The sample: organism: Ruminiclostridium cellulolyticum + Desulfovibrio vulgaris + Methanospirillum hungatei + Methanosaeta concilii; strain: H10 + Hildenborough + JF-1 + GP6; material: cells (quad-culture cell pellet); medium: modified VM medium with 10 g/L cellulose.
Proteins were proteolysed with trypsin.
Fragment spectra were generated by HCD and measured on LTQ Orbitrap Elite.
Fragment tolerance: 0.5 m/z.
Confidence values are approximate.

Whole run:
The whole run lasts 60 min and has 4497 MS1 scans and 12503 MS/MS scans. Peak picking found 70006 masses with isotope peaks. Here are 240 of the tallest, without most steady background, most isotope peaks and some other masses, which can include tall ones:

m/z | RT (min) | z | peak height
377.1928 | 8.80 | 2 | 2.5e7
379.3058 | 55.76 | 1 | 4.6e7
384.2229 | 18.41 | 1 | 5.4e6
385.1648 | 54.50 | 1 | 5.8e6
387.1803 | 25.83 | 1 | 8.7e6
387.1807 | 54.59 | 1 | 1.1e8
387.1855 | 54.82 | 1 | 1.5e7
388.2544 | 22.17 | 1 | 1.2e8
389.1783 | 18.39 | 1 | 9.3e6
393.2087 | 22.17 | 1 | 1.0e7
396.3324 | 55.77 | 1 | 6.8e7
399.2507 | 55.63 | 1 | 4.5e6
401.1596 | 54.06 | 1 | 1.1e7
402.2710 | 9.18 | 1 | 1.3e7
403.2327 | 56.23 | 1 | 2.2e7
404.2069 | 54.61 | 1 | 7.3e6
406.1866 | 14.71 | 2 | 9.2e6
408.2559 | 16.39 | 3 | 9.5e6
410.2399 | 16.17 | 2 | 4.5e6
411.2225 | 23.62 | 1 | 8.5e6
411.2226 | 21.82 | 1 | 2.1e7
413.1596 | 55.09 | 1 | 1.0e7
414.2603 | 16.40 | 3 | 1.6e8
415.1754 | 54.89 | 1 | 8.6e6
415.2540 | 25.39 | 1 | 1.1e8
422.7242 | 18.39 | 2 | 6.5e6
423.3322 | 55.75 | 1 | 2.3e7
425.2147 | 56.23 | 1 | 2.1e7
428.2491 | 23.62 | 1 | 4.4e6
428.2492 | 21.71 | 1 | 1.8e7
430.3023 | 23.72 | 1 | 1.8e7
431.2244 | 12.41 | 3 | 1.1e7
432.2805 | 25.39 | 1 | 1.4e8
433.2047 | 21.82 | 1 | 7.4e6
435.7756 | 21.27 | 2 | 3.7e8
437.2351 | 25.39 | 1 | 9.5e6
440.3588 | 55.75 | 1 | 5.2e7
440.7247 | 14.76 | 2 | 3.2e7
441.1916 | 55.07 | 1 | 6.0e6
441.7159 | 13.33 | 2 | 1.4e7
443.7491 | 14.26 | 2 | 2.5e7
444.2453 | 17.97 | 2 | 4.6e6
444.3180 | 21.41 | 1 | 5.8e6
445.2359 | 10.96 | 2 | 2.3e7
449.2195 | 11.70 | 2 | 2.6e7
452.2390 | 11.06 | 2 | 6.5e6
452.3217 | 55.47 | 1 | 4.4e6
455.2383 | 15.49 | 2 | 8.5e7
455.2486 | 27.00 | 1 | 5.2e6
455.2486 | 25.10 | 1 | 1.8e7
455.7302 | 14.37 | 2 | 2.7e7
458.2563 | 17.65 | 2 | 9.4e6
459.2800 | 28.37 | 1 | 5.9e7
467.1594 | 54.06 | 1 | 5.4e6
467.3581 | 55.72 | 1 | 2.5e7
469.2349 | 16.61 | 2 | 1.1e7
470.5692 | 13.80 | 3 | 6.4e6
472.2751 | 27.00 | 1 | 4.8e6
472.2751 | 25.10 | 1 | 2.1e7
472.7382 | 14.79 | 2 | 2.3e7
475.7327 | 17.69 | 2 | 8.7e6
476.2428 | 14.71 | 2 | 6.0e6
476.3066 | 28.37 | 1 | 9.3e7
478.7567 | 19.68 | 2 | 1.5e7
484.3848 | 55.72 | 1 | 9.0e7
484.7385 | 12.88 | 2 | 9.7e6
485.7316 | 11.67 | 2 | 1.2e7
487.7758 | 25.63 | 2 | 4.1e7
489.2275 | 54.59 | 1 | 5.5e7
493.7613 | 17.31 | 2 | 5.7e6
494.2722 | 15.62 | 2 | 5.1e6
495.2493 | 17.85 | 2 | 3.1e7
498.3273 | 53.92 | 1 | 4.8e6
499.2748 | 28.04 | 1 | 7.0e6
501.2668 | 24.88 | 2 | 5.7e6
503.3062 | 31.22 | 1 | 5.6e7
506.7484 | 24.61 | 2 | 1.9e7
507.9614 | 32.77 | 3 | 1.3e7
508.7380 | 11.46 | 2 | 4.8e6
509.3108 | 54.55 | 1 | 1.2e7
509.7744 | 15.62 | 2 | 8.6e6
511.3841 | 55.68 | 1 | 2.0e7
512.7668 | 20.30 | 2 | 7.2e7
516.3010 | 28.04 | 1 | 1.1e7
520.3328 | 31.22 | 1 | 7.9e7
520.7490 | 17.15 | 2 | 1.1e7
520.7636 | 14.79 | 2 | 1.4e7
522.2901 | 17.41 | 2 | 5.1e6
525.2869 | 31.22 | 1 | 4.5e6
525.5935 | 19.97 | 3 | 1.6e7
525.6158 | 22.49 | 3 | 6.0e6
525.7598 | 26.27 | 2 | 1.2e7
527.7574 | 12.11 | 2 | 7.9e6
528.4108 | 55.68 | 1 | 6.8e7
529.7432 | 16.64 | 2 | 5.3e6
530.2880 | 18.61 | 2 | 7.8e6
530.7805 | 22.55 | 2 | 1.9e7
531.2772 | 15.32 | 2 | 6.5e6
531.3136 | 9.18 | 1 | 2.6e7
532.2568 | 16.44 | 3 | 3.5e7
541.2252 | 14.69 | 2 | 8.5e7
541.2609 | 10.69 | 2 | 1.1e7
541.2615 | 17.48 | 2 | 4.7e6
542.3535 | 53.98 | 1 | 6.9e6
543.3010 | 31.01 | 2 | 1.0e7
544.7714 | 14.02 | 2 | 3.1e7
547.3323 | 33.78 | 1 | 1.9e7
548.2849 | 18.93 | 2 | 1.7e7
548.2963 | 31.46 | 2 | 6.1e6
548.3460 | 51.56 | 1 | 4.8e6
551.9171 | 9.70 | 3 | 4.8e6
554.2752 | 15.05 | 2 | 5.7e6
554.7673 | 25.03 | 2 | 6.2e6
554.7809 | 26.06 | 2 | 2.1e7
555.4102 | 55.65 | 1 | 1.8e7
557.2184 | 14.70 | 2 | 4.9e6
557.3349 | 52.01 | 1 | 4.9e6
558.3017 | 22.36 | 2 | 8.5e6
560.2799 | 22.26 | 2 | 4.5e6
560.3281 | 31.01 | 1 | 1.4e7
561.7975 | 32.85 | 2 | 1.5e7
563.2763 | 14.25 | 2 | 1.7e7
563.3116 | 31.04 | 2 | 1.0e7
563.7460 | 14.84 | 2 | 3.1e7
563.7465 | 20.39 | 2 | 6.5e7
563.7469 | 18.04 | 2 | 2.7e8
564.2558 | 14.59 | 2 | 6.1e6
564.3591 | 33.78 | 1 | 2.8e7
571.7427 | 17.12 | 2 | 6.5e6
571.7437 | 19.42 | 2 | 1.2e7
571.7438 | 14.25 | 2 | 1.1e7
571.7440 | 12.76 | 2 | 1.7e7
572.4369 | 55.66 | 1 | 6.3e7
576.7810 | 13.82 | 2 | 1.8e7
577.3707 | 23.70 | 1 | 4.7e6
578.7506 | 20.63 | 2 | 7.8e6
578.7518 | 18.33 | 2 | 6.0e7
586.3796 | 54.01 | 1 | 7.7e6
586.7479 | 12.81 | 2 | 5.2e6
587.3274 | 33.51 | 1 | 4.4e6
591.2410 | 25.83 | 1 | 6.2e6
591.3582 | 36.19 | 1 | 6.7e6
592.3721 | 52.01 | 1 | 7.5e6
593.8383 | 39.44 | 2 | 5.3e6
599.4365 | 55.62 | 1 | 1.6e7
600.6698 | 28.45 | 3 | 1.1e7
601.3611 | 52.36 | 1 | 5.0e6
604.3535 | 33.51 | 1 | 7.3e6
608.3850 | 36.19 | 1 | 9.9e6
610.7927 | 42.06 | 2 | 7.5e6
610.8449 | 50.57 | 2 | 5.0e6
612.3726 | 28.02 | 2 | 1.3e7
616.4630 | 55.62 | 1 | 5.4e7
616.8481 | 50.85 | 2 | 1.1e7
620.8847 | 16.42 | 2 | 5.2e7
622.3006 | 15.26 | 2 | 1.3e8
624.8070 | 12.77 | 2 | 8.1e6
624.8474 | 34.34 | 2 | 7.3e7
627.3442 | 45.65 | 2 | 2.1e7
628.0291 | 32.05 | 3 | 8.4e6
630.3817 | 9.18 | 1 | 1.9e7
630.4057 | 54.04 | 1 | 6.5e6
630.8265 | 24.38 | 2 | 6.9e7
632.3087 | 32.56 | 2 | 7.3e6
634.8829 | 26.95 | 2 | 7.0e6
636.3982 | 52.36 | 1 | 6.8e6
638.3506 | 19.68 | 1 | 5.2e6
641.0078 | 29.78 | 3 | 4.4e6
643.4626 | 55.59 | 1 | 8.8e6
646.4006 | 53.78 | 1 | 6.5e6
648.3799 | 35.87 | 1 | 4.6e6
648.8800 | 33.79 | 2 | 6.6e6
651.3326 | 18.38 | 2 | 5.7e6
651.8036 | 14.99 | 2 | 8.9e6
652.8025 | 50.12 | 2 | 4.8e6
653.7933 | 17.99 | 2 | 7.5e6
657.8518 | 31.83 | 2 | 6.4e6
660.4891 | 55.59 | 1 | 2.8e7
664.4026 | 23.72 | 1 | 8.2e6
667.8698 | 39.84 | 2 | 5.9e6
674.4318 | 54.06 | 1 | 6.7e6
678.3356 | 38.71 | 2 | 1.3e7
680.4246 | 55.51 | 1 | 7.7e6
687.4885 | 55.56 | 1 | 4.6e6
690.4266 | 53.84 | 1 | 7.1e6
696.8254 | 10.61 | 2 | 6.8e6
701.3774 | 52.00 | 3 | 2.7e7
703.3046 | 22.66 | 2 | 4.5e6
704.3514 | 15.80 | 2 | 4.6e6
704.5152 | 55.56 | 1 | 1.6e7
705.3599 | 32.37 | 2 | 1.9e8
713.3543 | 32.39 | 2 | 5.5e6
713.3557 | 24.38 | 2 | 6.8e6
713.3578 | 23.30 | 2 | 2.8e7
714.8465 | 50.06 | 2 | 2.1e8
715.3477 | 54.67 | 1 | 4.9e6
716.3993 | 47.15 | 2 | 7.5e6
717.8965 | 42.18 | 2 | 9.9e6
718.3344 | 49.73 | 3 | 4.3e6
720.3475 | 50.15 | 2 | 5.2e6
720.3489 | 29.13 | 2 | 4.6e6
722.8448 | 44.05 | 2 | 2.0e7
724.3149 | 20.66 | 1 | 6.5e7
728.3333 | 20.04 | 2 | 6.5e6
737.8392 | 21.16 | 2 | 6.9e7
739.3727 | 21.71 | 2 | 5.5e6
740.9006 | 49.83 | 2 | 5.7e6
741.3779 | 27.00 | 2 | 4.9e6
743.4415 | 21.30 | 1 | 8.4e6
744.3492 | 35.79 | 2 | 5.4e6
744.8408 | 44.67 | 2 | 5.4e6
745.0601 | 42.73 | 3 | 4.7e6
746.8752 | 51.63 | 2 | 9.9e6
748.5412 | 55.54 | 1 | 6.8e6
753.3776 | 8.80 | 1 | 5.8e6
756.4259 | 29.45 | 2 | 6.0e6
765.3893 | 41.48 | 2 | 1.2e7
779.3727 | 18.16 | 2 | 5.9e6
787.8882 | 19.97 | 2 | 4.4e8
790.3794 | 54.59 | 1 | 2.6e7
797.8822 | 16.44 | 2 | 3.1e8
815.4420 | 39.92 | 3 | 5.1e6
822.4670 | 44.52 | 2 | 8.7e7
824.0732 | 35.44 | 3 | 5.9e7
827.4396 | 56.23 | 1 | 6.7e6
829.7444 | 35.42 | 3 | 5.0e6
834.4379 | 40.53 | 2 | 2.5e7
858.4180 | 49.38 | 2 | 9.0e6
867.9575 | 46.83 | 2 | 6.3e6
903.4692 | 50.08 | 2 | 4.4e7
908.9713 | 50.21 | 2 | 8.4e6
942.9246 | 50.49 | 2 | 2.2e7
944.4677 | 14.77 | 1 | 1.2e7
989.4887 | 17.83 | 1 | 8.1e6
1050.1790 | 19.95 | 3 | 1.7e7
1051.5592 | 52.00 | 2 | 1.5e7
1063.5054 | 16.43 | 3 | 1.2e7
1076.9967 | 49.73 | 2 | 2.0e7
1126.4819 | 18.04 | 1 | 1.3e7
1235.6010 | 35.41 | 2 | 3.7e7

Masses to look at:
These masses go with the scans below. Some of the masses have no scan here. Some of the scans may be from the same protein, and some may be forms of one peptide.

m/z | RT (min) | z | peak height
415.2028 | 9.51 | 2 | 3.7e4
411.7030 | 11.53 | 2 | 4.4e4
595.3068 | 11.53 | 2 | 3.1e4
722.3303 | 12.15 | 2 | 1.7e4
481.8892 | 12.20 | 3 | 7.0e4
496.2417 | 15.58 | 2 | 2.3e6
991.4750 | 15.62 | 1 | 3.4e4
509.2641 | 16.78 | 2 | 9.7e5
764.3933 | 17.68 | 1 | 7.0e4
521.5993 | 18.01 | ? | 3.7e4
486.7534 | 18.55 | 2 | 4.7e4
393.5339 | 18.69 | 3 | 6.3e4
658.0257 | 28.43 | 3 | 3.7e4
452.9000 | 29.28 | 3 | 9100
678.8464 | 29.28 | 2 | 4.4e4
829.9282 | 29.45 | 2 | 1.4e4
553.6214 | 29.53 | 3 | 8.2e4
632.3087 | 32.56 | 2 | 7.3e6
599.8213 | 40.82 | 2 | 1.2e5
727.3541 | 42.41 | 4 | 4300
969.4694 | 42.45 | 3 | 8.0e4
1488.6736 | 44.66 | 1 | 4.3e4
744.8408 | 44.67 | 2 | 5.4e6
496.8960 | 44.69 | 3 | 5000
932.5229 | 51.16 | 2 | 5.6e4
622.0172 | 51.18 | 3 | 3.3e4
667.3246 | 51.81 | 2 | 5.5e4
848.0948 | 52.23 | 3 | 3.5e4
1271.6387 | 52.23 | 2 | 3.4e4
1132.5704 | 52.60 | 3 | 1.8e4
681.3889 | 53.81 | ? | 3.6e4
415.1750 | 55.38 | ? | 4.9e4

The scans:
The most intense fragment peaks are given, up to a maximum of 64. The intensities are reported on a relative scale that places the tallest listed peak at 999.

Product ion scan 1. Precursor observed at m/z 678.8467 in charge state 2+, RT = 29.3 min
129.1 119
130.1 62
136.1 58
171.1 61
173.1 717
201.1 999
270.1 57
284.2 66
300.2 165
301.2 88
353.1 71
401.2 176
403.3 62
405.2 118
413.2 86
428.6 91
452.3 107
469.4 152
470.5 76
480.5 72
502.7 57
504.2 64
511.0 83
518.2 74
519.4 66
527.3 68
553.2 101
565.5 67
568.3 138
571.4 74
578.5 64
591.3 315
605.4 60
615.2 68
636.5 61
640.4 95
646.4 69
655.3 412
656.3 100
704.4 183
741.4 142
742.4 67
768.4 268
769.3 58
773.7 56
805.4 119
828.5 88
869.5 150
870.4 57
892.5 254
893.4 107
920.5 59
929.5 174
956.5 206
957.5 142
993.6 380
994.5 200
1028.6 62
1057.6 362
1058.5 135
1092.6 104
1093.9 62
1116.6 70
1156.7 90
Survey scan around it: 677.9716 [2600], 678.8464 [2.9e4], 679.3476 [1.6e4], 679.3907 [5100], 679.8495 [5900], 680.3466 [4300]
Putative IDs: {"SLVTSTLSVM(ox)M(ox)R": "99%"}
From: Iron-sulfur cluster carrier protein (Ccel_0628, B8I785)
Fragment ions: a2 173.1 | b2 201.1 | b3 300.2 | b4 401.2 | y3 469.4 | y4 568.3 | b6-H2O 571.4 | y5 655.3 | y5 iso1 656.3 | y6 768.4 | y6 iso1 769.3 | y7 869.5 | y8 956.5 | y8 iso1 957.5 | y9 1057.6 | y9 iso1 1058.5 | y10 1156.7

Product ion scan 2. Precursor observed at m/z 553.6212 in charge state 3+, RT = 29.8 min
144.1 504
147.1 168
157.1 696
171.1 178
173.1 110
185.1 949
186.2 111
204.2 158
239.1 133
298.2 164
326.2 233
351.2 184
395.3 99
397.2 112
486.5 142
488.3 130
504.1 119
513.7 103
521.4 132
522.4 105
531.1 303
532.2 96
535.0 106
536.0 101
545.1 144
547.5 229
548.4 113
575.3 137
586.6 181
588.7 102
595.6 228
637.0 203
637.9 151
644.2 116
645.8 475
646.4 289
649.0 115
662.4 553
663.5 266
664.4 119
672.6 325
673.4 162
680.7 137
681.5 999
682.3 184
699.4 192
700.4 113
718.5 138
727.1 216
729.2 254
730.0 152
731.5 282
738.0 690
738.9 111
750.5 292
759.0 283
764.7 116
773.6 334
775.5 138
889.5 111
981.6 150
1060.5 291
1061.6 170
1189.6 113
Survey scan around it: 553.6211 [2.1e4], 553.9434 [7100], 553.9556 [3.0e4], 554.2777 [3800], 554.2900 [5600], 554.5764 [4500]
Putative IDs: {"IAIATEGNNISSHFGK": "99%"}
From: Iron-sulfur cluster carrier protein (Ccel_0628, B8I785)
Fragment ions: y1 147.1 | a2 157.1 | b2 185.1 | y2 204.2 | b3 298.2 | y3 351.2 | y4 488.3 | y10++ 531.1 | y5 575.3 | b12++ or y11-H2O++ 586.6 | y11++ 595.6 | y12++ 645.8 | y6 662.4 | y6 iso1 663.5 | y13++ 681.5 | y14++ 738.0 | y15++ 773.6 | y7 775.5 | y8 889.5 | y10 1060.5 | y10 iso1 1061.6 | y11 1189.6

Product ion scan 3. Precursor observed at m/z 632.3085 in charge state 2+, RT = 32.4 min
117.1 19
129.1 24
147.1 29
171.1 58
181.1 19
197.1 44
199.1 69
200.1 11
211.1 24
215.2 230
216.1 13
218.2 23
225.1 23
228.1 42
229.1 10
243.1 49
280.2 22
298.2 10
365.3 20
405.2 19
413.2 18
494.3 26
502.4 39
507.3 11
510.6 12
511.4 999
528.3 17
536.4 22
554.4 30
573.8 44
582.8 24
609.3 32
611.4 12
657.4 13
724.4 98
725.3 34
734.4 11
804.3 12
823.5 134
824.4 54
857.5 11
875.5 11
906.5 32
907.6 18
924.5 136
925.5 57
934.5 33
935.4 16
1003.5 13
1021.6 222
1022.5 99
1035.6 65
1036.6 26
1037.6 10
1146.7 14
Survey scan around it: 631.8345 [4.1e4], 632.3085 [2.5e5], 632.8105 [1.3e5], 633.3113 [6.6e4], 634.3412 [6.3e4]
Putative IDs: {"ELPTVDDEFAK": "99%"}
From: Trigger factor (tig, B8I8F4)
Fragment ions: y1-H2O 129.1 | y1 147.1 | a2 215.2 | y2 218.2 | b2-H2O 225.1 | b2 243.1 | y3 365.3 | y4 494.3 | y9++ 511.4 | y5 609.3 | y6 724.4 | y6 iso1 725.3 | y7 823.5 | y7 iso1 824.4 | y8-H2O 906.5 | y8-H2O iso1 907.6 | y8 924.5 | y8 iso1 925.5 | y9 1021.6 | y9 iso1 1022.5

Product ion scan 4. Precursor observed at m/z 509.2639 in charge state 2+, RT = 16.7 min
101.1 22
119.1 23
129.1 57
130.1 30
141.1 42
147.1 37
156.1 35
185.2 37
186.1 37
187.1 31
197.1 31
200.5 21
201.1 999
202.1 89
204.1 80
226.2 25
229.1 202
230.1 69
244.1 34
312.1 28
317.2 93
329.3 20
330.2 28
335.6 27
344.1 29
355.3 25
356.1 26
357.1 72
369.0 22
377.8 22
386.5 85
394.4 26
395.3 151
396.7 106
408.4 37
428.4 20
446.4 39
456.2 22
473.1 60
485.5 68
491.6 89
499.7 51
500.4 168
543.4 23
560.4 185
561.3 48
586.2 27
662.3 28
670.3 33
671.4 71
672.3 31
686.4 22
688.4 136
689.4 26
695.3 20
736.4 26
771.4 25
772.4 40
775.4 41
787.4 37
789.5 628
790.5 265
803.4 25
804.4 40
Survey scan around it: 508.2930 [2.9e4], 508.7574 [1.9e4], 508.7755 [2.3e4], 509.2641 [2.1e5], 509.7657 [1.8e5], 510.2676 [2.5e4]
Putative IDs: {"DITQNELGK": "99%"}
From: Transcriptional regulator, XRE family (Ccel_2256, B8I4U2)
Fragment ions: y1-H2O 129.1 | y1 147.1 | y2-H2O 186.1 | a2 201.1 | y2 204.1 | b2 229.1 | b3-H2O 312.1 | y3 317.2 | b3 330.2 | y7++ 395.3 | y4 446.4 | prec-H2O++ 500.4 | y5 560.4 | y5 iso1 561.3 | y6-H2O 670.3 | y6 688.4 | y6 iso1 689.4 | y7-H2O 771.4 | y7-NH3 772.4 | y7 789.5 | y7 iso1 790.5

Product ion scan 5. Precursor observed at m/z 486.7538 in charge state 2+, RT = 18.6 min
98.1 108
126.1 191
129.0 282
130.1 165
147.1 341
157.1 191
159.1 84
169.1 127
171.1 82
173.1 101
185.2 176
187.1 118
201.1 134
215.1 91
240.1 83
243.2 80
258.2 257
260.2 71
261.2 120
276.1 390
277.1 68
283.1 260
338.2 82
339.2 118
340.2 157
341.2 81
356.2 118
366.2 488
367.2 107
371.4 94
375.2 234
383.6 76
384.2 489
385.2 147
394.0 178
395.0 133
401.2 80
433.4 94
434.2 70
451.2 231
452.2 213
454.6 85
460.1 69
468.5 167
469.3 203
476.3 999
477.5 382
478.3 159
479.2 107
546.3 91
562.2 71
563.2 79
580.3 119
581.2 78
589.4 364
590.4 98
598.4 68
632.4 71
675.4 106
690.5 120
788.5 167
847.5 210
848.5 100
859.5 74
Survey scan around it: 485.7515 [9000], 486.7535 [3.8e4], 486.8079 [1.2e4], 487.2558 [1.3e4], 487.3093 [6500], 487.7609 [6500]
Putative IDs: {"(pyro)-QGNTLTVEK": "99%"}
From: DUF4825 domain-containing protein (Ccel_0433, B8I5Z9)
Fragment ions: y1-H2O 129.0 | y1 147.1 | b2 169.1 | y2-H2O 258.2 | y2 276.1 | b3 283.1 | b4-H2O 366.2 | b4-H2O iso1 367.2 | y3 375.2 | b4 384.2 | b4 iso1 385.2 | y4 476.3 | y4 iso1 477.5 | b6-H2O 580.3 | y5 589.4 | y5 iso1 590.4 | b6 598.4 | y6 690.5

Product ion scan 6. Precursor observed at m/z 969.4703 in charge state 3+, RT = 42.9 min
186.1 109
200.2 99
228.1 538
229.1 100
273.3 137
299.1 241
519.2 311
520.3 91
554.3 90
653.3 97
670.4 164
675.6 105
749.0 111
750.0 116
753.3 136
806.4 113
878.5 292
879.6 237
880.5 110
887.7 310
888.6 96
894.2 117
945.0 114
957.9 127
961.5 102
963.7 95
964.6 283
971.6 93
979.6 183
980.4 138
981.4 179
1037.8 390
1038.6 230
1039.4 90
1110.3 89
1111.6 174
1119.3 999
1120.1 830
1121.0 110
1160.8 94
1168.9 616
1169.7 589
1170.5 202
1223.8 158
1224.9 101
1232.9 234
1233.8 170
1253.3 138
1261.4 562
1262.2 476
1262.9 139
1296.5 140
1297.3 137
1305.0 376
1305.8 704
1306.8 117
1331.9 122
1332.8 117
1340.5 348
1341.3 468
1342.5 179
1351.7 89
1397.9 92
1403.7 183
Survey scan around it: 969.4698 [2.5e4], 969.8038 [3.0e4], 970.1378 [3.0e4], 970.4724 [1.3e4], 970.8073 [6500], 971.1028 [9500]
Putative IDs: {"INASGQVYNADYLFENKTPYVGNNSK": "99%"}
From: DUF4825 domain-containing protein (Ccel_0433, B8I5Z9)
Fragment ions: a2 200.2 | b2 228.1 | b3 299.1 | y5 519.2 | y5 iso1 520.3 | b6-NH3 or y10++ 554.3 | b7-NH3 653.3 | b7 670.4 | y14++ 806.4 | y8 878.5 | y15++ 887.7 | y16++ 945.0 | y9-H2O 961.5 | prec-H2O+++ 963.7 | b17++ 964.6 | y17-H2O++ 971.6 | y9 979.6 | y18++ 1037.8 | y19++ 1119.3 | y20++ 1168.9 | y21++ 1232.9 | y22++ 1261.4 | b12 1296.5 | b12 iso1 1297.3 | y23++ 1305.0 | y24++ 1340.5

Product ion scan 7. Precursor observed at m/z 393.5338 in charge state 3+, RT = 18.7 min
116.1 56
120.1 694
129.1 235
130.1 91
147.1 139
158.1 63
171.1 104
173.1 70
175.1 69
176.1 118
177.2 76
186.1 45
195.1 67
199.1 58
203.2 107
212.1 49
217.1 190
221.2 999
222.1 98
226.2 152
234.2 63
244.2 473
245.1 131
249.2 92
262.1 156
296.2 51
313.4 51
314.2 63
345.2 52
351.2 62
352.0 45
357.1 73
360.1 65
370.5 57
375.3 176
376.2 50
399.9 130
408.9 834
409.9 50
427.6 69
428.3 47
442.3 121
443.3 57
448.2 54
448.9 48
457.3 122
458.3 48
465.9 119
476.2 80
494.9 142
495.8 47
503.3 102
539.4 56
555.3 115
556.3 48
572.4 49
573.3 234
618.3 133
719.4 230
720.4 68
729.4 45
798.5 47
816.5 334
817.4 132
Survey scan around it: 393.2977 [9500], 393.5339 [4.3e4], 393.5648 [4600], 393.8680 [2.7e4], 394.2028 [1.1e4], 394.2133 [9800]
Putative IDs: {"TFNPTDKMPK": "99%"}
From: Elongation factor P (efp, B8I3C7)
Fragment ions: imm. F 120.1 | y1-H2O 129.1 | y1 147.1 | a2 221.2 | y2-H2O 226.2 | y2 244.2 | b2 249.2 | b3-H2O 345.2 | y3 375.3 | y3 iso1 376.2 | y7-H2O++ 399.9 | y7++ 408.9 | b4-H2O 442.3 | y8++ 465.9 | y4 503.3 | y9++ 539.4 | y5 618.3 | y6 719.4 | y6 iso1 720.4 | y7-H2O 798.5 | y7 816.5 | y7 iso1 817.4

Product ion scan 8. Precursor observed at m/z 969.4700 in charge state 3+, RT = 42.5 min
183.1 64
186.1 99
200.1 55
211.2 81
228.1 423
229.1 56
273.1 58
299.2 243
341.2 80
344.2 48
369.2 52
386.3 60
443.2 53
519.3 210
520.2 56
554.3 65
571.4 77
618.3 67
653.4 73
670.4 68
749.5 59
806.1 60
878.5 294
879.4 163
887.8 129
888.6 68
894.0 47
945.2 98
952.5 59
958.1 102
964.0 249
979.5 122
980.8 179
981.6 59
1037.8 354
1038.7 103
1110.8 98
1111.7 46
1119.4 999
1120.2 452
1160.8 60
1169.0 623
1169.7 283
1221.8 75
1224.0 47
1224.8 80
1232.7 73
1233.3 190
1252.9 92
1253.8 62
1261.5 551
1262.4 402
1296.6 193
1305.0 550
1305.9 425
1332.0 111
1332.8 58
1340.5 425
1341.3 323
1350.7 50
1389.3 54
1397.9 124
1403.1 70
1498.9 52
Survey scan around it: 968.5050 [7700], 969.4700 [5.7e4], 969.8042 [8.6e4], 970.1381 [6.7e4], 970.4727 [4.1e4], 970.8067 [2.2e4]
Same precursor as scan 6 and at about the same time. Shared peaks include that scan's y16++, y18++, y19++, y20++, y21++, y22++, y23++ and y24++.
Putative IDs: {"INASGQVYNADYLFENKTPYVGNNSK": "99%"}
From: DUF4825 domain-containing protein (Ccel_0433, B8I5Z9)
Fragment ions: a2 200.1 | b2-NH3 211.2 | b2 228.1 | b3 299.2 | b4-NH3 369.2 | b4 386.3 | b5 443.2 | y5 519.3 | y5 iso1 520.2 | b6 571.4 | y6 618.3 | b7-NH3 653.4 | b7 670.4 | y13++ 749.5 | y14++ 806.1 | y8 878.5 | y8 iso1 879.4 | y15++ or y24-H2O+++ 887.8 | y16++ 945.2 | y9 979.5 | y17++ 980.8 | y18++ 1037.8 | y19++ 1119.4 | y20++ 1169.0 | y21++ 1232.7 | y22++ 1261.5 | b12 1296.6 | y23++ 1305.0 | y24++ 1340.5 | y12 1350.7

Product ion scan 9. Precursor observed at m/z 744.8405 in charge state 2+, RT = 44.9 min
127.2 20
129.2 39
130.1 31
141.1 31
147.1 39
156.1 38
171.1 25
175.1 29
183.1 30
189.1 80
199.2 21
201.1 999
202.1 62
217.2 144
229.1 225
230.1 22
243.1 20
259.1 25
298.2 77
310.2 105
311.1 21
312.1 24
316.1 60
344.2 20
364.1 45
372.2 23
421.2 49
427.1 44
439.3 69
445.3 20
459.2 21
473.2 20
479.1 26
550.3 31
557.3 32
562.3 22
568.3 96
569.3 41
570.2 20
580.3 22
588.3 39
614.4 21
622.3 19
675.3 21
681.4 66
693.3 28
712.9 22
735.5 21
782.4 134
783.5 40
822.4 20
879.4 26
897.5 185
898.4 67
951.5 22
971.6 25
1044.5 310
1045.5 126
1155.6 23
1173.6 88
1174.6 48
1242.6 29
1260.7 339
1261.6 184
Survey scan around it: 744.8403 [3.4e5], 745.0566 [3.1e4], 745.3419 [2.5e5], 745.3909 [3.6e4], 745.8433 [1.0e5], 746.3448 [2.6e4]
Putative IDs: {"DISEFDTLEEYK": "99%"}
From: Trigger factor (tig, B8I8F4)
Fragment ions: y1-H2O 129.2 | y1 147.1 | a2 201.1 | b2 229.1 | b3-H2O 298.2 | y2 310.2 | b3 316.1 | y3-H2O 421.2 | b4-H2O 427.1 | y3 439.3 | b4 445.3 | y4-H2O 550.3 | y4 568.3 | y4 iso1 569.3 | y5 681.4 | y6 782.4 | y6 iso1 783.5 | y7-H2O 879.4 | y7 897.5 | y7 iso1 898.4 | y8 1044.5 | y8 iso1 1045.5 | y9-H2O 1155.6 | y9 1173.6 | y9 iso1 1174.6 | y10-H2O 1242.6 | y10 1260.7 | y10 iso1 1261.6

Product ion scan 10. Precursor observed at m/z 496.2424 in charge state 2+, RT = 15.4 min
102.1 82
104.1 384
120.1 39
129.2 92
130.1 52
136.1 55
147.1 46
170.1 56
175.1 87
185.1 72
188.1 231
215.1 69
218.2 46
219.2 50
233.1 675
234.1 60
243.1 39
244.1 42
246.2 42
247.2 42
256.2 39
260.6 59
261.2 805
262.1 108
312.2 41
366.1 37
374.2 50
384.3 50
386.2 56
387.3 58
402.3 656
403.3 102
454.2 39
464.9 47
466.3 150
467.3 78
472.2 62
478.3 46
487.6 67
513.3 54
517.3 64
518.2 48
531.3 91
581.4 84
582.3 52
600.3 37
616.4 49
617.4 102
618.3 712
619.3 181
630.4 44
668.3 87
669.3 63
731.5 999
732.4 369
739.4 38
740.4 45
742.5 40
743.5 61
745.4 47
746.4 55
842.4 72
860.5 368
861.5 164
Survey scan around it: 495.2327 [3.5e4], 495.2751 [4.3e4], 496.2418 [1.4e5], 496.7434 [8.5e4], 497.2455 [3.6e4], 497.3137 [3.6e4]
Putative IDs: {"MEISEPSAK": "99%"}
From: Single-strand binding protein/Primosomal replication protein n (Ccel_1522, B8I248)
Fragment ions: y1-H2O 129.2 | y1 147.1 | y2 218.2 | a2 233.1 | b2-H2O 243.1 | b2 261.2 | b3 374.2 | y4-H2O 384.3 | y4 402.3 | y4 iso1 403.3 | y5-H2O 513.3 | y5 531.3 | y6-H2O 600.3 | y6 618.3 | y6 iso1 619.3 | y7 731.5 | y7 iso1 732.4 | a7 746.4 | y8-H2O 842.4 | y8 860.5 | y8 iso1 861.5

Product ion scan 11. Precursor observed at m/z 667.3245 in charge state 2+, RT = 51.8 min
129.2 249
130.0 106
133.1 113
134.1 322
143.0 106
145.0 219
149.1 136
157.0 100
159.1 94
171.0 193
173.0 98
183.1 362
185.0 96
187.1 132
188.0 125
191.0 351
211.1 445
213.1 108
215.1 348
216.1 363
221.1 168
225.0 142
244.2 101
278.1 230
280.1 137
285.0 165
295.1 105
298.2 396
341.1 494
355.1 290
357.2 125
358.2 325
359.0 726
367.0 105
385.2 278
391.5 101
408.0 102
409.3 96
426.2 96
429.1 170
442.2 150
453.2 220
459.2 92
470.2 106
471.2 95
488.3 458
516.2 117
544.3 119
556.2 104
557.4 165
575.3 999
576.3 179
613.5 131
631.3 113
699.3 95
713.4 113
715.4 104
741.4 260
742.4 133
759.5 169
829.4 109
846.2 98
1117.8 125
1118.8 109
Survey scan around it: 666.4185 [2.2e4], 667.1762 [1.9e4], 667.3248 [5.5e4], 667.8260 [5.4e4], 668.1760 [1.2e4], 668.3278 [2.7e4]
Putative IDs: {"NTPIFWSPLSGD": "99%"}
From: DUF4825 domain-containing protein (Ccel_0433, B8I5Z9)
Fragment ions: y1 134.1 | imm. W 159.1 | y2 191.0 | b2 216.1 | y3 278.1 | b3-H2O 295.1 | b4 426.2 | y5-H2O 470.2 | y5 488.3 | b5-NH3 556.2 | y6 575.3 | y6 iso1 576.3 | b6-H2O 741.4 | b6 759.5 | b7-NH3 829.4

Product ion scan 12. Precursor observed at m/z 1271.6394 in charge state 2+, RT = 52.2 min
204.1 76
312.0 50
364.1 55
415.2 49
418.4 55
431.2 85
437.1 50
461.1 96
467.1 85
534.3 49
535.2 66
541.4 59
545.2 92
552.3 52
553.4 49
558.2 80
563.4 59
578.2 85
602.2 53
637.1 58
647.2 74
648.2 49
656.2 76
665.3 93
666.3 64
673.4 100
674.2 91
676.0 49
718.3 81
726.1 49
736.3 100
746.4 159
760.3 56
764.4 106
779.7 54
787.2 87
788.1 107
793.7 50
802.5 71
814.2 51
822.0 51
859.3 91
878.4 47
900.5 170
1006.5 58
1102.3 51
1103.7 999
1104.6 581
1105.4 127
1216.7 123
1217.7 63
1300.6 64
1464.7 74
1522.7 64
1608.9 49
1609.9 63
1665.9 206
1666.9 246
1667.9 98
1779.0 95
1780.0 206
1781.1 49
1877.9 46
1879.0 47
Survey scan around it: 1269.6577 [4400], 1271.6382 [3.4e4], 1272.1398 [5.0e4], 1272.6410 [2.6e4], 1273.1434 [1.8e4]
Putative IDs: {"GEDYSLVIGSGTFIPGFEDQLIGK": "99%"}
From: Trigger factor (tig, B8I8F4)
Fragment ions: y2 204.1 | a4 437.1 | b5-H2O 534.3 | b5-NH3 535.2 | y5-NH3 541.4 | b5 552.3 | b6-H2O 647.2 | b6 665.3 | y6 673.4 | a7 736.3 | b7-H2O 746.4 | b7 764.4 | y7 802.5 | y9 1006.5 | y10 1103.7 | y10 iso1 1104.6 | y11 1216.7 | y11 iso1 1217.7 | y13 1464.7 | y15 1608.9 | y16 1665.9 | y16 iso1 1666.9 | y17 1779.0 | y18 1877.9 | y18 iso1 1879.0

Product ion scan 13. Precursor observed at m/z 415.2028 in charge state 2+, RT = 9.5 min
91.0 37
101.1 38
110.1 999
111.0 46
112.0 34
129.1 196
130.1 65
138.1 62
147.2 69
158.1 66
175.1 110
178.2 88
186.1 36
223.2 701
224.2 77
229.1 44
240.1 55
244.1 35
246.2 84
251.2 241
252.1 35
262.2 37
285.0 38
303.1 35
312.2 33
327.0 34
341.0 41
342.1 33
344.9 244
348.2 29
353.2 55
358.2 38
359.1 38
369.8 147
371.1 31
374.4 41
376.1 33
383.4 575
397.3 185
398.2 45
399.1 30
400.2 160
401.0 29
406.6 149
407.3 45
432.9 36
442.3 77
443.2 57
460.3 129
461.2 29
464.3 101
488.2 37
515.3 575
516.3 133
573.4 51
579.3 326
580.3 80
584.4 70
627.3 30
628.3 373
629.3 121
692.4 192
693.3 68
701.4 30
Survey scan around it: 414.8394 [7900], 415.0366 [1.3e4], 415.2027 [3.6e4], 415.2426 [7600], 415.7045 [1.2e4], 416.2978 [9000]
Putative IDs: {"HIDAM(ox)AR": "99%"}
From: Trigger factor (tig, B8I8F4)
Fragment ions: y1-NH3 158.1 | y1 175.1 | a2 223.2 | y2-NH3 229.1 | y2 246.2 | b2 251.2 | b3-H2O 348.2 | prec-H2O++ 406.6 | y4 464.3 | y5 579.3 | y5 iso1 580.3 | b5 584.4 | a6 627.3 | y6 692.4 | y6 iso1 693.3

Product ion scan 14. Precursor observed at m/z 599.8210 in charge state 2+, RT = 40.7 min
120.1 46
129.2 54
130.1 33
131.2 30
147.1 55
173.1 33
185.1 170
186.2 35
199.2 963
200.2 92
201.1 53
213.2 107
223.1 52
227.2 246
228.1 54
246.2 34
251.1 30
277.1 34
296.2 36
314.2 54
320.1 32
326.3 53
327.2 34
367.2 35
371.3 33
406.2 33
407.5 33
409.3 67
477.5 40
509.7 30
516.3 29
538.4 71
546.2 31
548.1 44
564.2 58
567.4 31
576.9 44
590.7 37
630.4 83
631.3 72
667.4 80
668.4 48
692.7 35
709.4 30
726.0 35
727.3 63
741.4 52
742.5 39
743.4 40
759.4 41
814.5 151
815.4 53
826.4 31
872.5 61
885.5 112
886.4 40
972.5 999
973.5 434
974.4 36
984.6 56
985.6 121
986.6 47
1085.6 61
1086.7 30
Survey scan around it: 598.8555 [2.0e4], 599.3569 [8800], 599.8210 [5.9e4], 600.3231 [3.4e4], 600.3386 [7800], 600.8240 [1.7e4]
Putative IDs: {"LISAFEEYVK": "99%"}
From: Lon protease (lon, B8I6Q4)
Fragment ions: imm. F 120.1 | y1-H2O 129.2 | y1 147.1 | a2 199.2 | b2 227.2 | y2 246.2 | b3-H2O 296.2 | b3 314.2 | b4-H2O 367.2 | y3 409.3 | y4 538.4 | y5 667.4 | y6 814.5 | y6 iso1 815.4 | y7 885.5 | y7 iso1 886.4 | y8 972.5 | y8 iso1 973.5 | y9 1085.6 | y9 iso1 1086.7

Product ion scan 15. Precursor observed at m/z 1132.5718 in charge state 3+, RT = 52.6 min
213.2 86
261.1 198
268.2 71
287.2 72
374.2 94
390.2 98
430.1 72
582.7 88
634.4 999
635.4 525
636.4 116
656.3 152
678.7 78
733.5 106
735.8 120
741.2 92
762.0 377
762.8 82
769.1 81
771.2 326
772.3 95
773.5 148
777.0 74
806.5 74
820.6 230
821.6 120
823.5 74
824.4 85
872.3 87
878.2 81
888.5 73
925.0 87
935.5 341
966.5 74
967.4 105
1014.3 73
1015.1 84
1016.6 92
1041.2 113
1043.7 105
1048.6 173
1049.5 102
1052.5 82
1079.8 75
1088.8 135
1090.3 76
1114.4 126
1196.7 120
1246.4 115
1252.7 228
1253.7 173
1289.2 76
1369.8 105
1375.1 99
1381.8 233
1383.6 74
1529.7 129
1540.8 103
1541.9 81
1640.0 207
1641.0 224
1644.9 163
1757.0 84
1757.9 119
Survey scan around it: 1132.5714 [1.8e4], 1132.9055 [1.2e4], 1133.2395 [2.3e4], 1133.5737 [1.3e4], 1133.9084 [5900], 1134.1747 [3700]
Putative IDs: {"LVSVTDRPIQSGDTAVIDFEGFIDSVPFEGGK": "99%"}
From: Trigger factor (tig, B8I8F4)
Fragment ions: b2 213.2 | y3 261.1 | y4 390.2 | y6 634.4 | y6 iso1 635.4 | y7 733.5 | b15-H2O++ 762.0 | b15++ 771.2 | b16++ 820.6 | y9 935.5 | y27+++ 966.5 | y10 1048.6 | y10 iso1 1049.5 | b11 1196.7 | y12 1252.7 | y13 or b26++ 1381.8 | b15 1540.8 | b15 iso1 1541.9 | b16 1640.0 | b16 iso1 1641.0 | y16 1757.0

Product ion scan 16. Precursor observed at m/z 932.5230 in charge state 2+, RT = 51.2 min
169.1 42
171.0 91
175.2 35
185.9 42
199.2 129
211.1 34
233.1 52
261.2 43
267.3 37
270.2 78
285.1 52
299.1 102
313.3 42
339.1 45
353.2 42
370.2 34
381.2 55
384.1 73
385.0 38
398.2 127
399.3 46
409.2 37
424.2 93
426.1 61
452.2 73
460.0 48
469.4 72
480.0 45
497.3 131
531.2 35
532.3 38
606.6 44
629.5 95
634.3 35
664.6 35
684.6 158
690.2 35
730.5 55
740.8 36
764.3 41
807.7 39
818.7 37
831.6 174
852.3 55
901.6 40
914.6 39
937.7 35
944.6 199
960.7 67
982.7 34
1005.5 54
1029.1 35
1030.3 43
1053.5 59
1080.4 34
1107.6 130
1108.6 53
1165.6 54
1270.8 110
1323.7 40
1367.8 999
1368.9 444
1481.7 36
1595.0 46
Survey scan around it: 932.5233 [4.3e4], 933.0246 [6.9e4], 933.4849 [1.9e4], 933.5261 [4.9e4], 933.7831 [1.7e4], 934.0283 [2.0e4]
Putative IDs: {"VVANLPYYITTPIIMR": "99%"}
From: Ribosomal RNA small subunit methyltransferase A (rsmA, B8I4K5)
Fragment ions: a2 171.0 | y1 175.2 | b2 199.2 | b3 270.2 | b4 384.1 | a5 469.4 | b5 497.3 | y4 532.3 | y5 629.5 | y11++ 684.6 | y6 730.5 | y7 831.6 | y8 944.6 | y9 1107.6 | y9 iso1 1108.6 | y10 1270.8 | y11 1367.8 | y11 iso1 1368.9 | y13 1595.0

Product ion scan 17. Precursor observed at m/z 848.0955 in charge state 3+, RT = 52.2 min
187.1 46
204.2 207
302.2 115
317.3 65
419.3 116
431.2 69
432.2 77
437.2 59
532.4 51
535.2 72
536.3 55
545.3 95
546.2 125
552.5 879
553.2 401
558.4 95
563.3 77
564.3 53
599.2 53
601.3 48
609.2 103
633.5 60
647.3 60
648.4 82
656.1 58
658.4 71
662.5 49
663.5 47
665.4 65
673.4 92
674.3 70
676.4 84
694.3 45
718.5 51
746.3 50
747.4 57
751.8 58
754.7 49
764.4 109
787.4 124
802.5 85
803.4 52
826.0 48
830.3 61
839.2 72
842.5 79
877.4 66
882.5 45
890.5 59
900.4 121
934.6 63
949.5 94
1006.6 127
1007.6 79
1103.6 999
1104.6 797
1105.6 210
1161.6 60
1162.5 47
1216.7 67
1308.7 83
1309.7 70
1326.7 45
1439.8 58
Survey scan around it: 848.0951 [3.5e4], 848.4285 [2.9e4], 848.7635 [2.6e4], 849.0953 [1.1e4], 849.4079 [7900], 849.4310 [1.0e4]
Same neutral mass as scan 12, at another charge and at about the same time. Recurring here: scan 12's b6, b7, y2, y6, y7, y9, y10 and y11.
Putative IDs: {"GEDYSLVIGSGTFIPGFEDQLIGK": "99%"}
From: Trigger factor (tig, B8I8F4)
Fragment ions: b2 187.1 | y2 204.2 | b3 302.2 | y3 317.3 | a4 437.2 | y10++ 552.5 | y5 558.4 | y11++ 609.2 | b6-H2O 647.3 | b6 665.4 | y6 673.4 | b7-H2O 746.3 | b7 764.4 | y7 802.5 | y7 iso1 803.4 | b8 877.4 | b9 934.6 | y8 949.5 | y9 1006.6 | y9 iso1 1007.6 | y10 1103.6 | y10 iso1 1104.6 | y11 1216.7 | b13-H2O 1308.7 | b13-H2O iso1 1309.7 | b13 1326.7 | b14 1439.8

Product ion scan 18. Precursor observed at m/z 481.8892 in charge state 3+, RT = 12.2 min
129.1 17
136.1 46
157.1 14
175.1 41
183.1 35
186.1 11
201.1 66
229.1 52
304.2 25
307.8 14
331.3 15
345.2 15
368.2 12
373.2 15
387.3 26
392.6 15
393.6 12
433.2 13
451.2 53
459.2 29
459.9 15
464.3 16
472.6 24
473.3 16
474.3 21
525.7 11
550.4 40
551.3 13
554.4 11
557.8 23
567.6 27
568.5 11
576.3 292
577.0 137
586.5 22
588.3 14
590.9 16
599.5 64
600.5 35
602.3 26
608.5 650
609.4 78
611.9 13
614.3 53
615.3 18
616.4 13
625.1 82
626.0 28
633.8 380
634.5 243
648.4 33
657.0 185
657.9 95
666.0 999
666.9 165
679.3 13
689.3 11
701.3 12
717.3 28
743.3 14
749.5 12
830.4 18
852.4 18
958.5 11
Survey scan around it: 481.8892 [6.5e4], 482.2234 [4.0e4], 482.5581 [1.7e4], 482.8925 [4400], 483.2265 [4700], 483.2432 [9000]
Putative IDs: {"IDTRTNEYM(ox)ER": "99%"}
From: Elongation factor P (efp, B8I3C7)
Fragment ions: imm. Y 136.1 | y1 175.1 | a2 201.1 | b2 229.1 | y2 304.2 | y3 451.2 | y8++ 557.8 | y9++ 608.5 | y4 614.3 | y4 iso1 615.3 | y10-H2O++ 657.0 | y10++ 666.0

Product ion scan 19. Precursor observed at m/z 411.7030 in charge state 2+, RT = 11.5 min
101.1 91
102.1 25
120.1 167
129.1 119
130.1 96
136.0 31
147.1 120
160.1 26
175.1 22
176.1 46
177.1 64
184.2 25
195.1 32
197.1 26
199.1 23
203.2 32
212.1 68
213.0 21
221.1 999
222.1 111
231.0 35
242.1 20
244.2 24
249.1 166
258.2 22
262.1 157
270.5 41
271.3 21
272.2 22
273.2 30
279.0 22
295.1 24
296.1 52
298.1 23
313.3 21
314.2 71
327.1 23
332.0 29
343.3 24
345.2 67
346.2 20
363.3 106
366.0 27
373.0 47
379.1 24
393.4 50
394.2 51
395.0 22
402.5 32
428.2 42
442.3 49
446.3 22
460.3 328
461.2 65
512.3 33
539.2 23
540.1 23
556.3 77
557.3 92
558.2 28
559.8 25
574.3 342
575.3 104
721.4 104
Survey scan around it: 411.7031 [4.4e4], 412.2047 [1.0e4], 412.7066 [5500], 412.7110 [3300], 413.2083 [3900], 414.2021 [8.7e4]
Compared with scan 7, this peptide measures about 356.19 Da lighter. Shared peaks include that scan's b2 and y1. Shifted by that mass: that scan's y5 to 262.1 (y2 here), y7 to 460.3 (y4 here).
Putative IDs: {"TFNPTDK": "99%"}
From: Elongation factor P (efp, B8I3C7)
Fragment ions: imm. F 120.1 | y1-H2O 129.1 | y1 147.1 | a2 221.1 | y2-H2O 244.2 | b2 249.1 | y2 262.1 | y3 or b3 363.3 | y4 460.3 | y4 iso1 461.2 | y5-H2O 556.3 | y5-NH3 557.3 | y5-NH3 iso1 558.2 | y5 574.3 | y5 iso1 575.3 | y6 721.4

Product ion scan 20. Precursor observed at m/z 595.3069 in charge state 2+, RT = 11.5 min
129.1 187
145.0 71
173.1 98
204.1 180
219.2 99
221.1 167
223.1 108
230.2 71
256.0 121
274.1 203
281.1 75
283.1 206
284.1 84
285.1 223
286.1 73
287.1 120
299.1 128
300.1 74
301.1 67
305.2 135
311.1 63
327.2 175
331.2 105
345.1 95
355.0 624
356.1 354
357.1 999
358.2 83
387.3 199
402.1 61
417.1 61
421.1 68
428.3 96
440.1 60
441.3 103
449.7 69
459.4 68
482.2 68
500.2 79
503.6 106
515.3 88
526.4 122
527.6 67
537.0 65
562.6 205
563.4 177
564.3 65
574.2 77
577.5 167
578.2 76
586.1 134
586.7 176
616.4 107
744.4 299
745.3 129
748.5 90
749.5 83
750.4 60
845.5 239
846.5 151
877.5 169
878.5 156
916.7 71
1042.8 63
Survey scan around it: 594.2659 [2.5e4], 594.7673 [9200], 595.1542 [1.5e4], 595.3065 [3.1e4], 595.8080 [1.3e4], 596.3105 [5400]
Putative IDs: {"GDTATGATKPATV": "99%"}
From: Elongation factor P (efp, B8I3C7)
Fragment ions: a2 145.0 | b2 173.1 | y2 219.2 | b3-H2O 256.0 | b3 274.1 | b4-H2O 327.2 | b4 345.1 | y4 387.3 | b5-H2O 428.3 | y5 515.3 | b7 574.2 | prec-H2O++ 586.1 | y6 616.4 | y8 744.4 | y8 iso1 745.3 | y9 845.5 | y9 iso1 846.5 | y10 916.7

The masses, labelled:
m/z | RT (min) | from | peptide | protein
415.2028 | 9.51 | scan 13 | HIDAM(ox)AR | tig
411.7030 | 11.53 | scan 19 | TFNPTDK | efp
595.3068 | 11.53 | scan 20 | GDTATGATKPATV | efp
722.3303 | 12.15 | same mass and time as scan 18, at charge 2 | IDTRTNEYM(ox)ER | efp
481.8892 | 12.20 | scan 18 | IDTRTNEYM(ox)ER | efp
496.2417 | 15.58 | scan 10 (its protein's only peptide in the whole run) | MEISEPSAK | Single-strand binding protein/Primosomal replication protein n (B8I248) (rests on one peptide)
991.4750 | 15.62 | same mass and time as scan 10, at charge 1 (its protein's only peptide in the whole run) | MEISEPSAK | Single-strand binding protein/Primosomal replication protein n (B8I248) (rests on one peptide)
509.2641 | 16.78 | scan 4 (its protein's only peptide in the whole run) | DITQNELGK | Transcriptional regulator, XRE family (B8I4U2) (rests on one peptide)
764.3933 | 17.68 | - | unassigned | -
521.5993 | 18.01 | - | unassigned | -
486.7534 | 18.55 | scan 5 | (pyro)-QGNTLTVEK | DUF4825 domain-containing protein (B8I5Z9)
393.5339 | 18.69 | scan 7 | TFNPTDKMPK | efp
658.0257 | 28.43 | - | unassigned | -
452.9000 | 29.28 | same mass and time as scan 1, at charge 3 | SLVTSTLSVM(ox)M(ox)R | Iron-sulfur cluster carrier protein (B8I785)
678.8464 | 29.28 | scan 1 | SLVTSTLSVM(ox)M(ox)R | Iron-sulfur cluster carrier protein (B8I785)
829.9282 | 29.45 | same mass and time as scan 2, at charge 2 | IAIATEGNNISSHFGK | Iron-sulfur cluster carrier protein (B8I785)
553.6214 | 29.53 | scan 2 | IAIATEGNNISSHFGK | Iron-sulfur cluster carrier protein (B8I785)
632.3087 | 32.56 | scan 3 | ELPTVDDEFAK | tig
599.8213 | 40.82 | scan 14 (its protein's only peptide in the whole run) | LISAFEEYVK | lon (rests on one peptide)
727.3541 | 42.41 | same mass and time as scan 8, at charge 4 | INASGQVYNADYLFENKTPYVGNNSK | DUF4825 domain-containing protein (B8I5Z9)
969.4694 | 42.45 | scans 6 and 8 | INASGQVYNADYLFENKTPYVGNNSK | DUF4825 domain-containing protein (B8I5Z9)
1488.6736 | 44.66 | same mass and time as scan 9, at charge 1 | DISEFDTLEEYK | tig
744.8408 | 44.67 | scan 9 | DISEFDTLEEYK | tig
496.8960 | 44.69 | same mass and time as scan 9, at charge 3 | DISEFDTLEEYK | tig
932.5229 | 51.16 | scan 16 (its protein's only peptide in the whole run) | VVANLPYYITTPIIMR | rsmA (rests on one peptide)
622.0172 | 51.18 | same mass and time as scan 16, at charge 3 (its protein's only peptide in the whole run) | VVANLPYYITTPIIMR | rsmA (rests on one peptide)
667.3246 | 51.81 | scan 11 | NTPIFWSPLSGD | DUF4825 domain-containing protein (B8I5Z9)
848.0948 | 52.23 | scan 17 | GEDYSLVIGSGTFIPGFEDQLIGK | tig
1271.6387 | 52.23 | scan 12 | GEDYSLVIGSGTFIPGFEDQLIGK | tig
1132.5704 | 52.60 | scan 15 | LVSVTDRPIQSGDTAVIDFEGFIDSVPFEGGK | tig
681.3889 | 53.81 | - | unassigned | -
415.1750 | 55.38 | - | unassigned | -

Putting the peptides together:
- Scans 1 and 2: 2 peptides of Iron-sulfur cluster carrier protein (Ccel_0628, B8I785). These scans cover residues 58-69 and 294-309 of its 419 residues.
- Scans 3, 9, 12, 13, 15 and 17: 5 peptides of Trigger factor (tig, B8I8F4). These scans cover residues 152-207, 246-268 and 311-317 of its 428 residues.
- Scans 5, 6, 8 and 11: 3 peptides of DUF4825 domain-containing protein (Ccel_0433, B8I5Z9). These scans cover residues 45-70 and 245-265 of its 313 residues.
- Scans 7, 18, 19 and 20: 4 peptides of Elongation factor P (efp, B8I3C7). These scans cover residues 53-62, 142-154 and 174-184 of its 186 residues.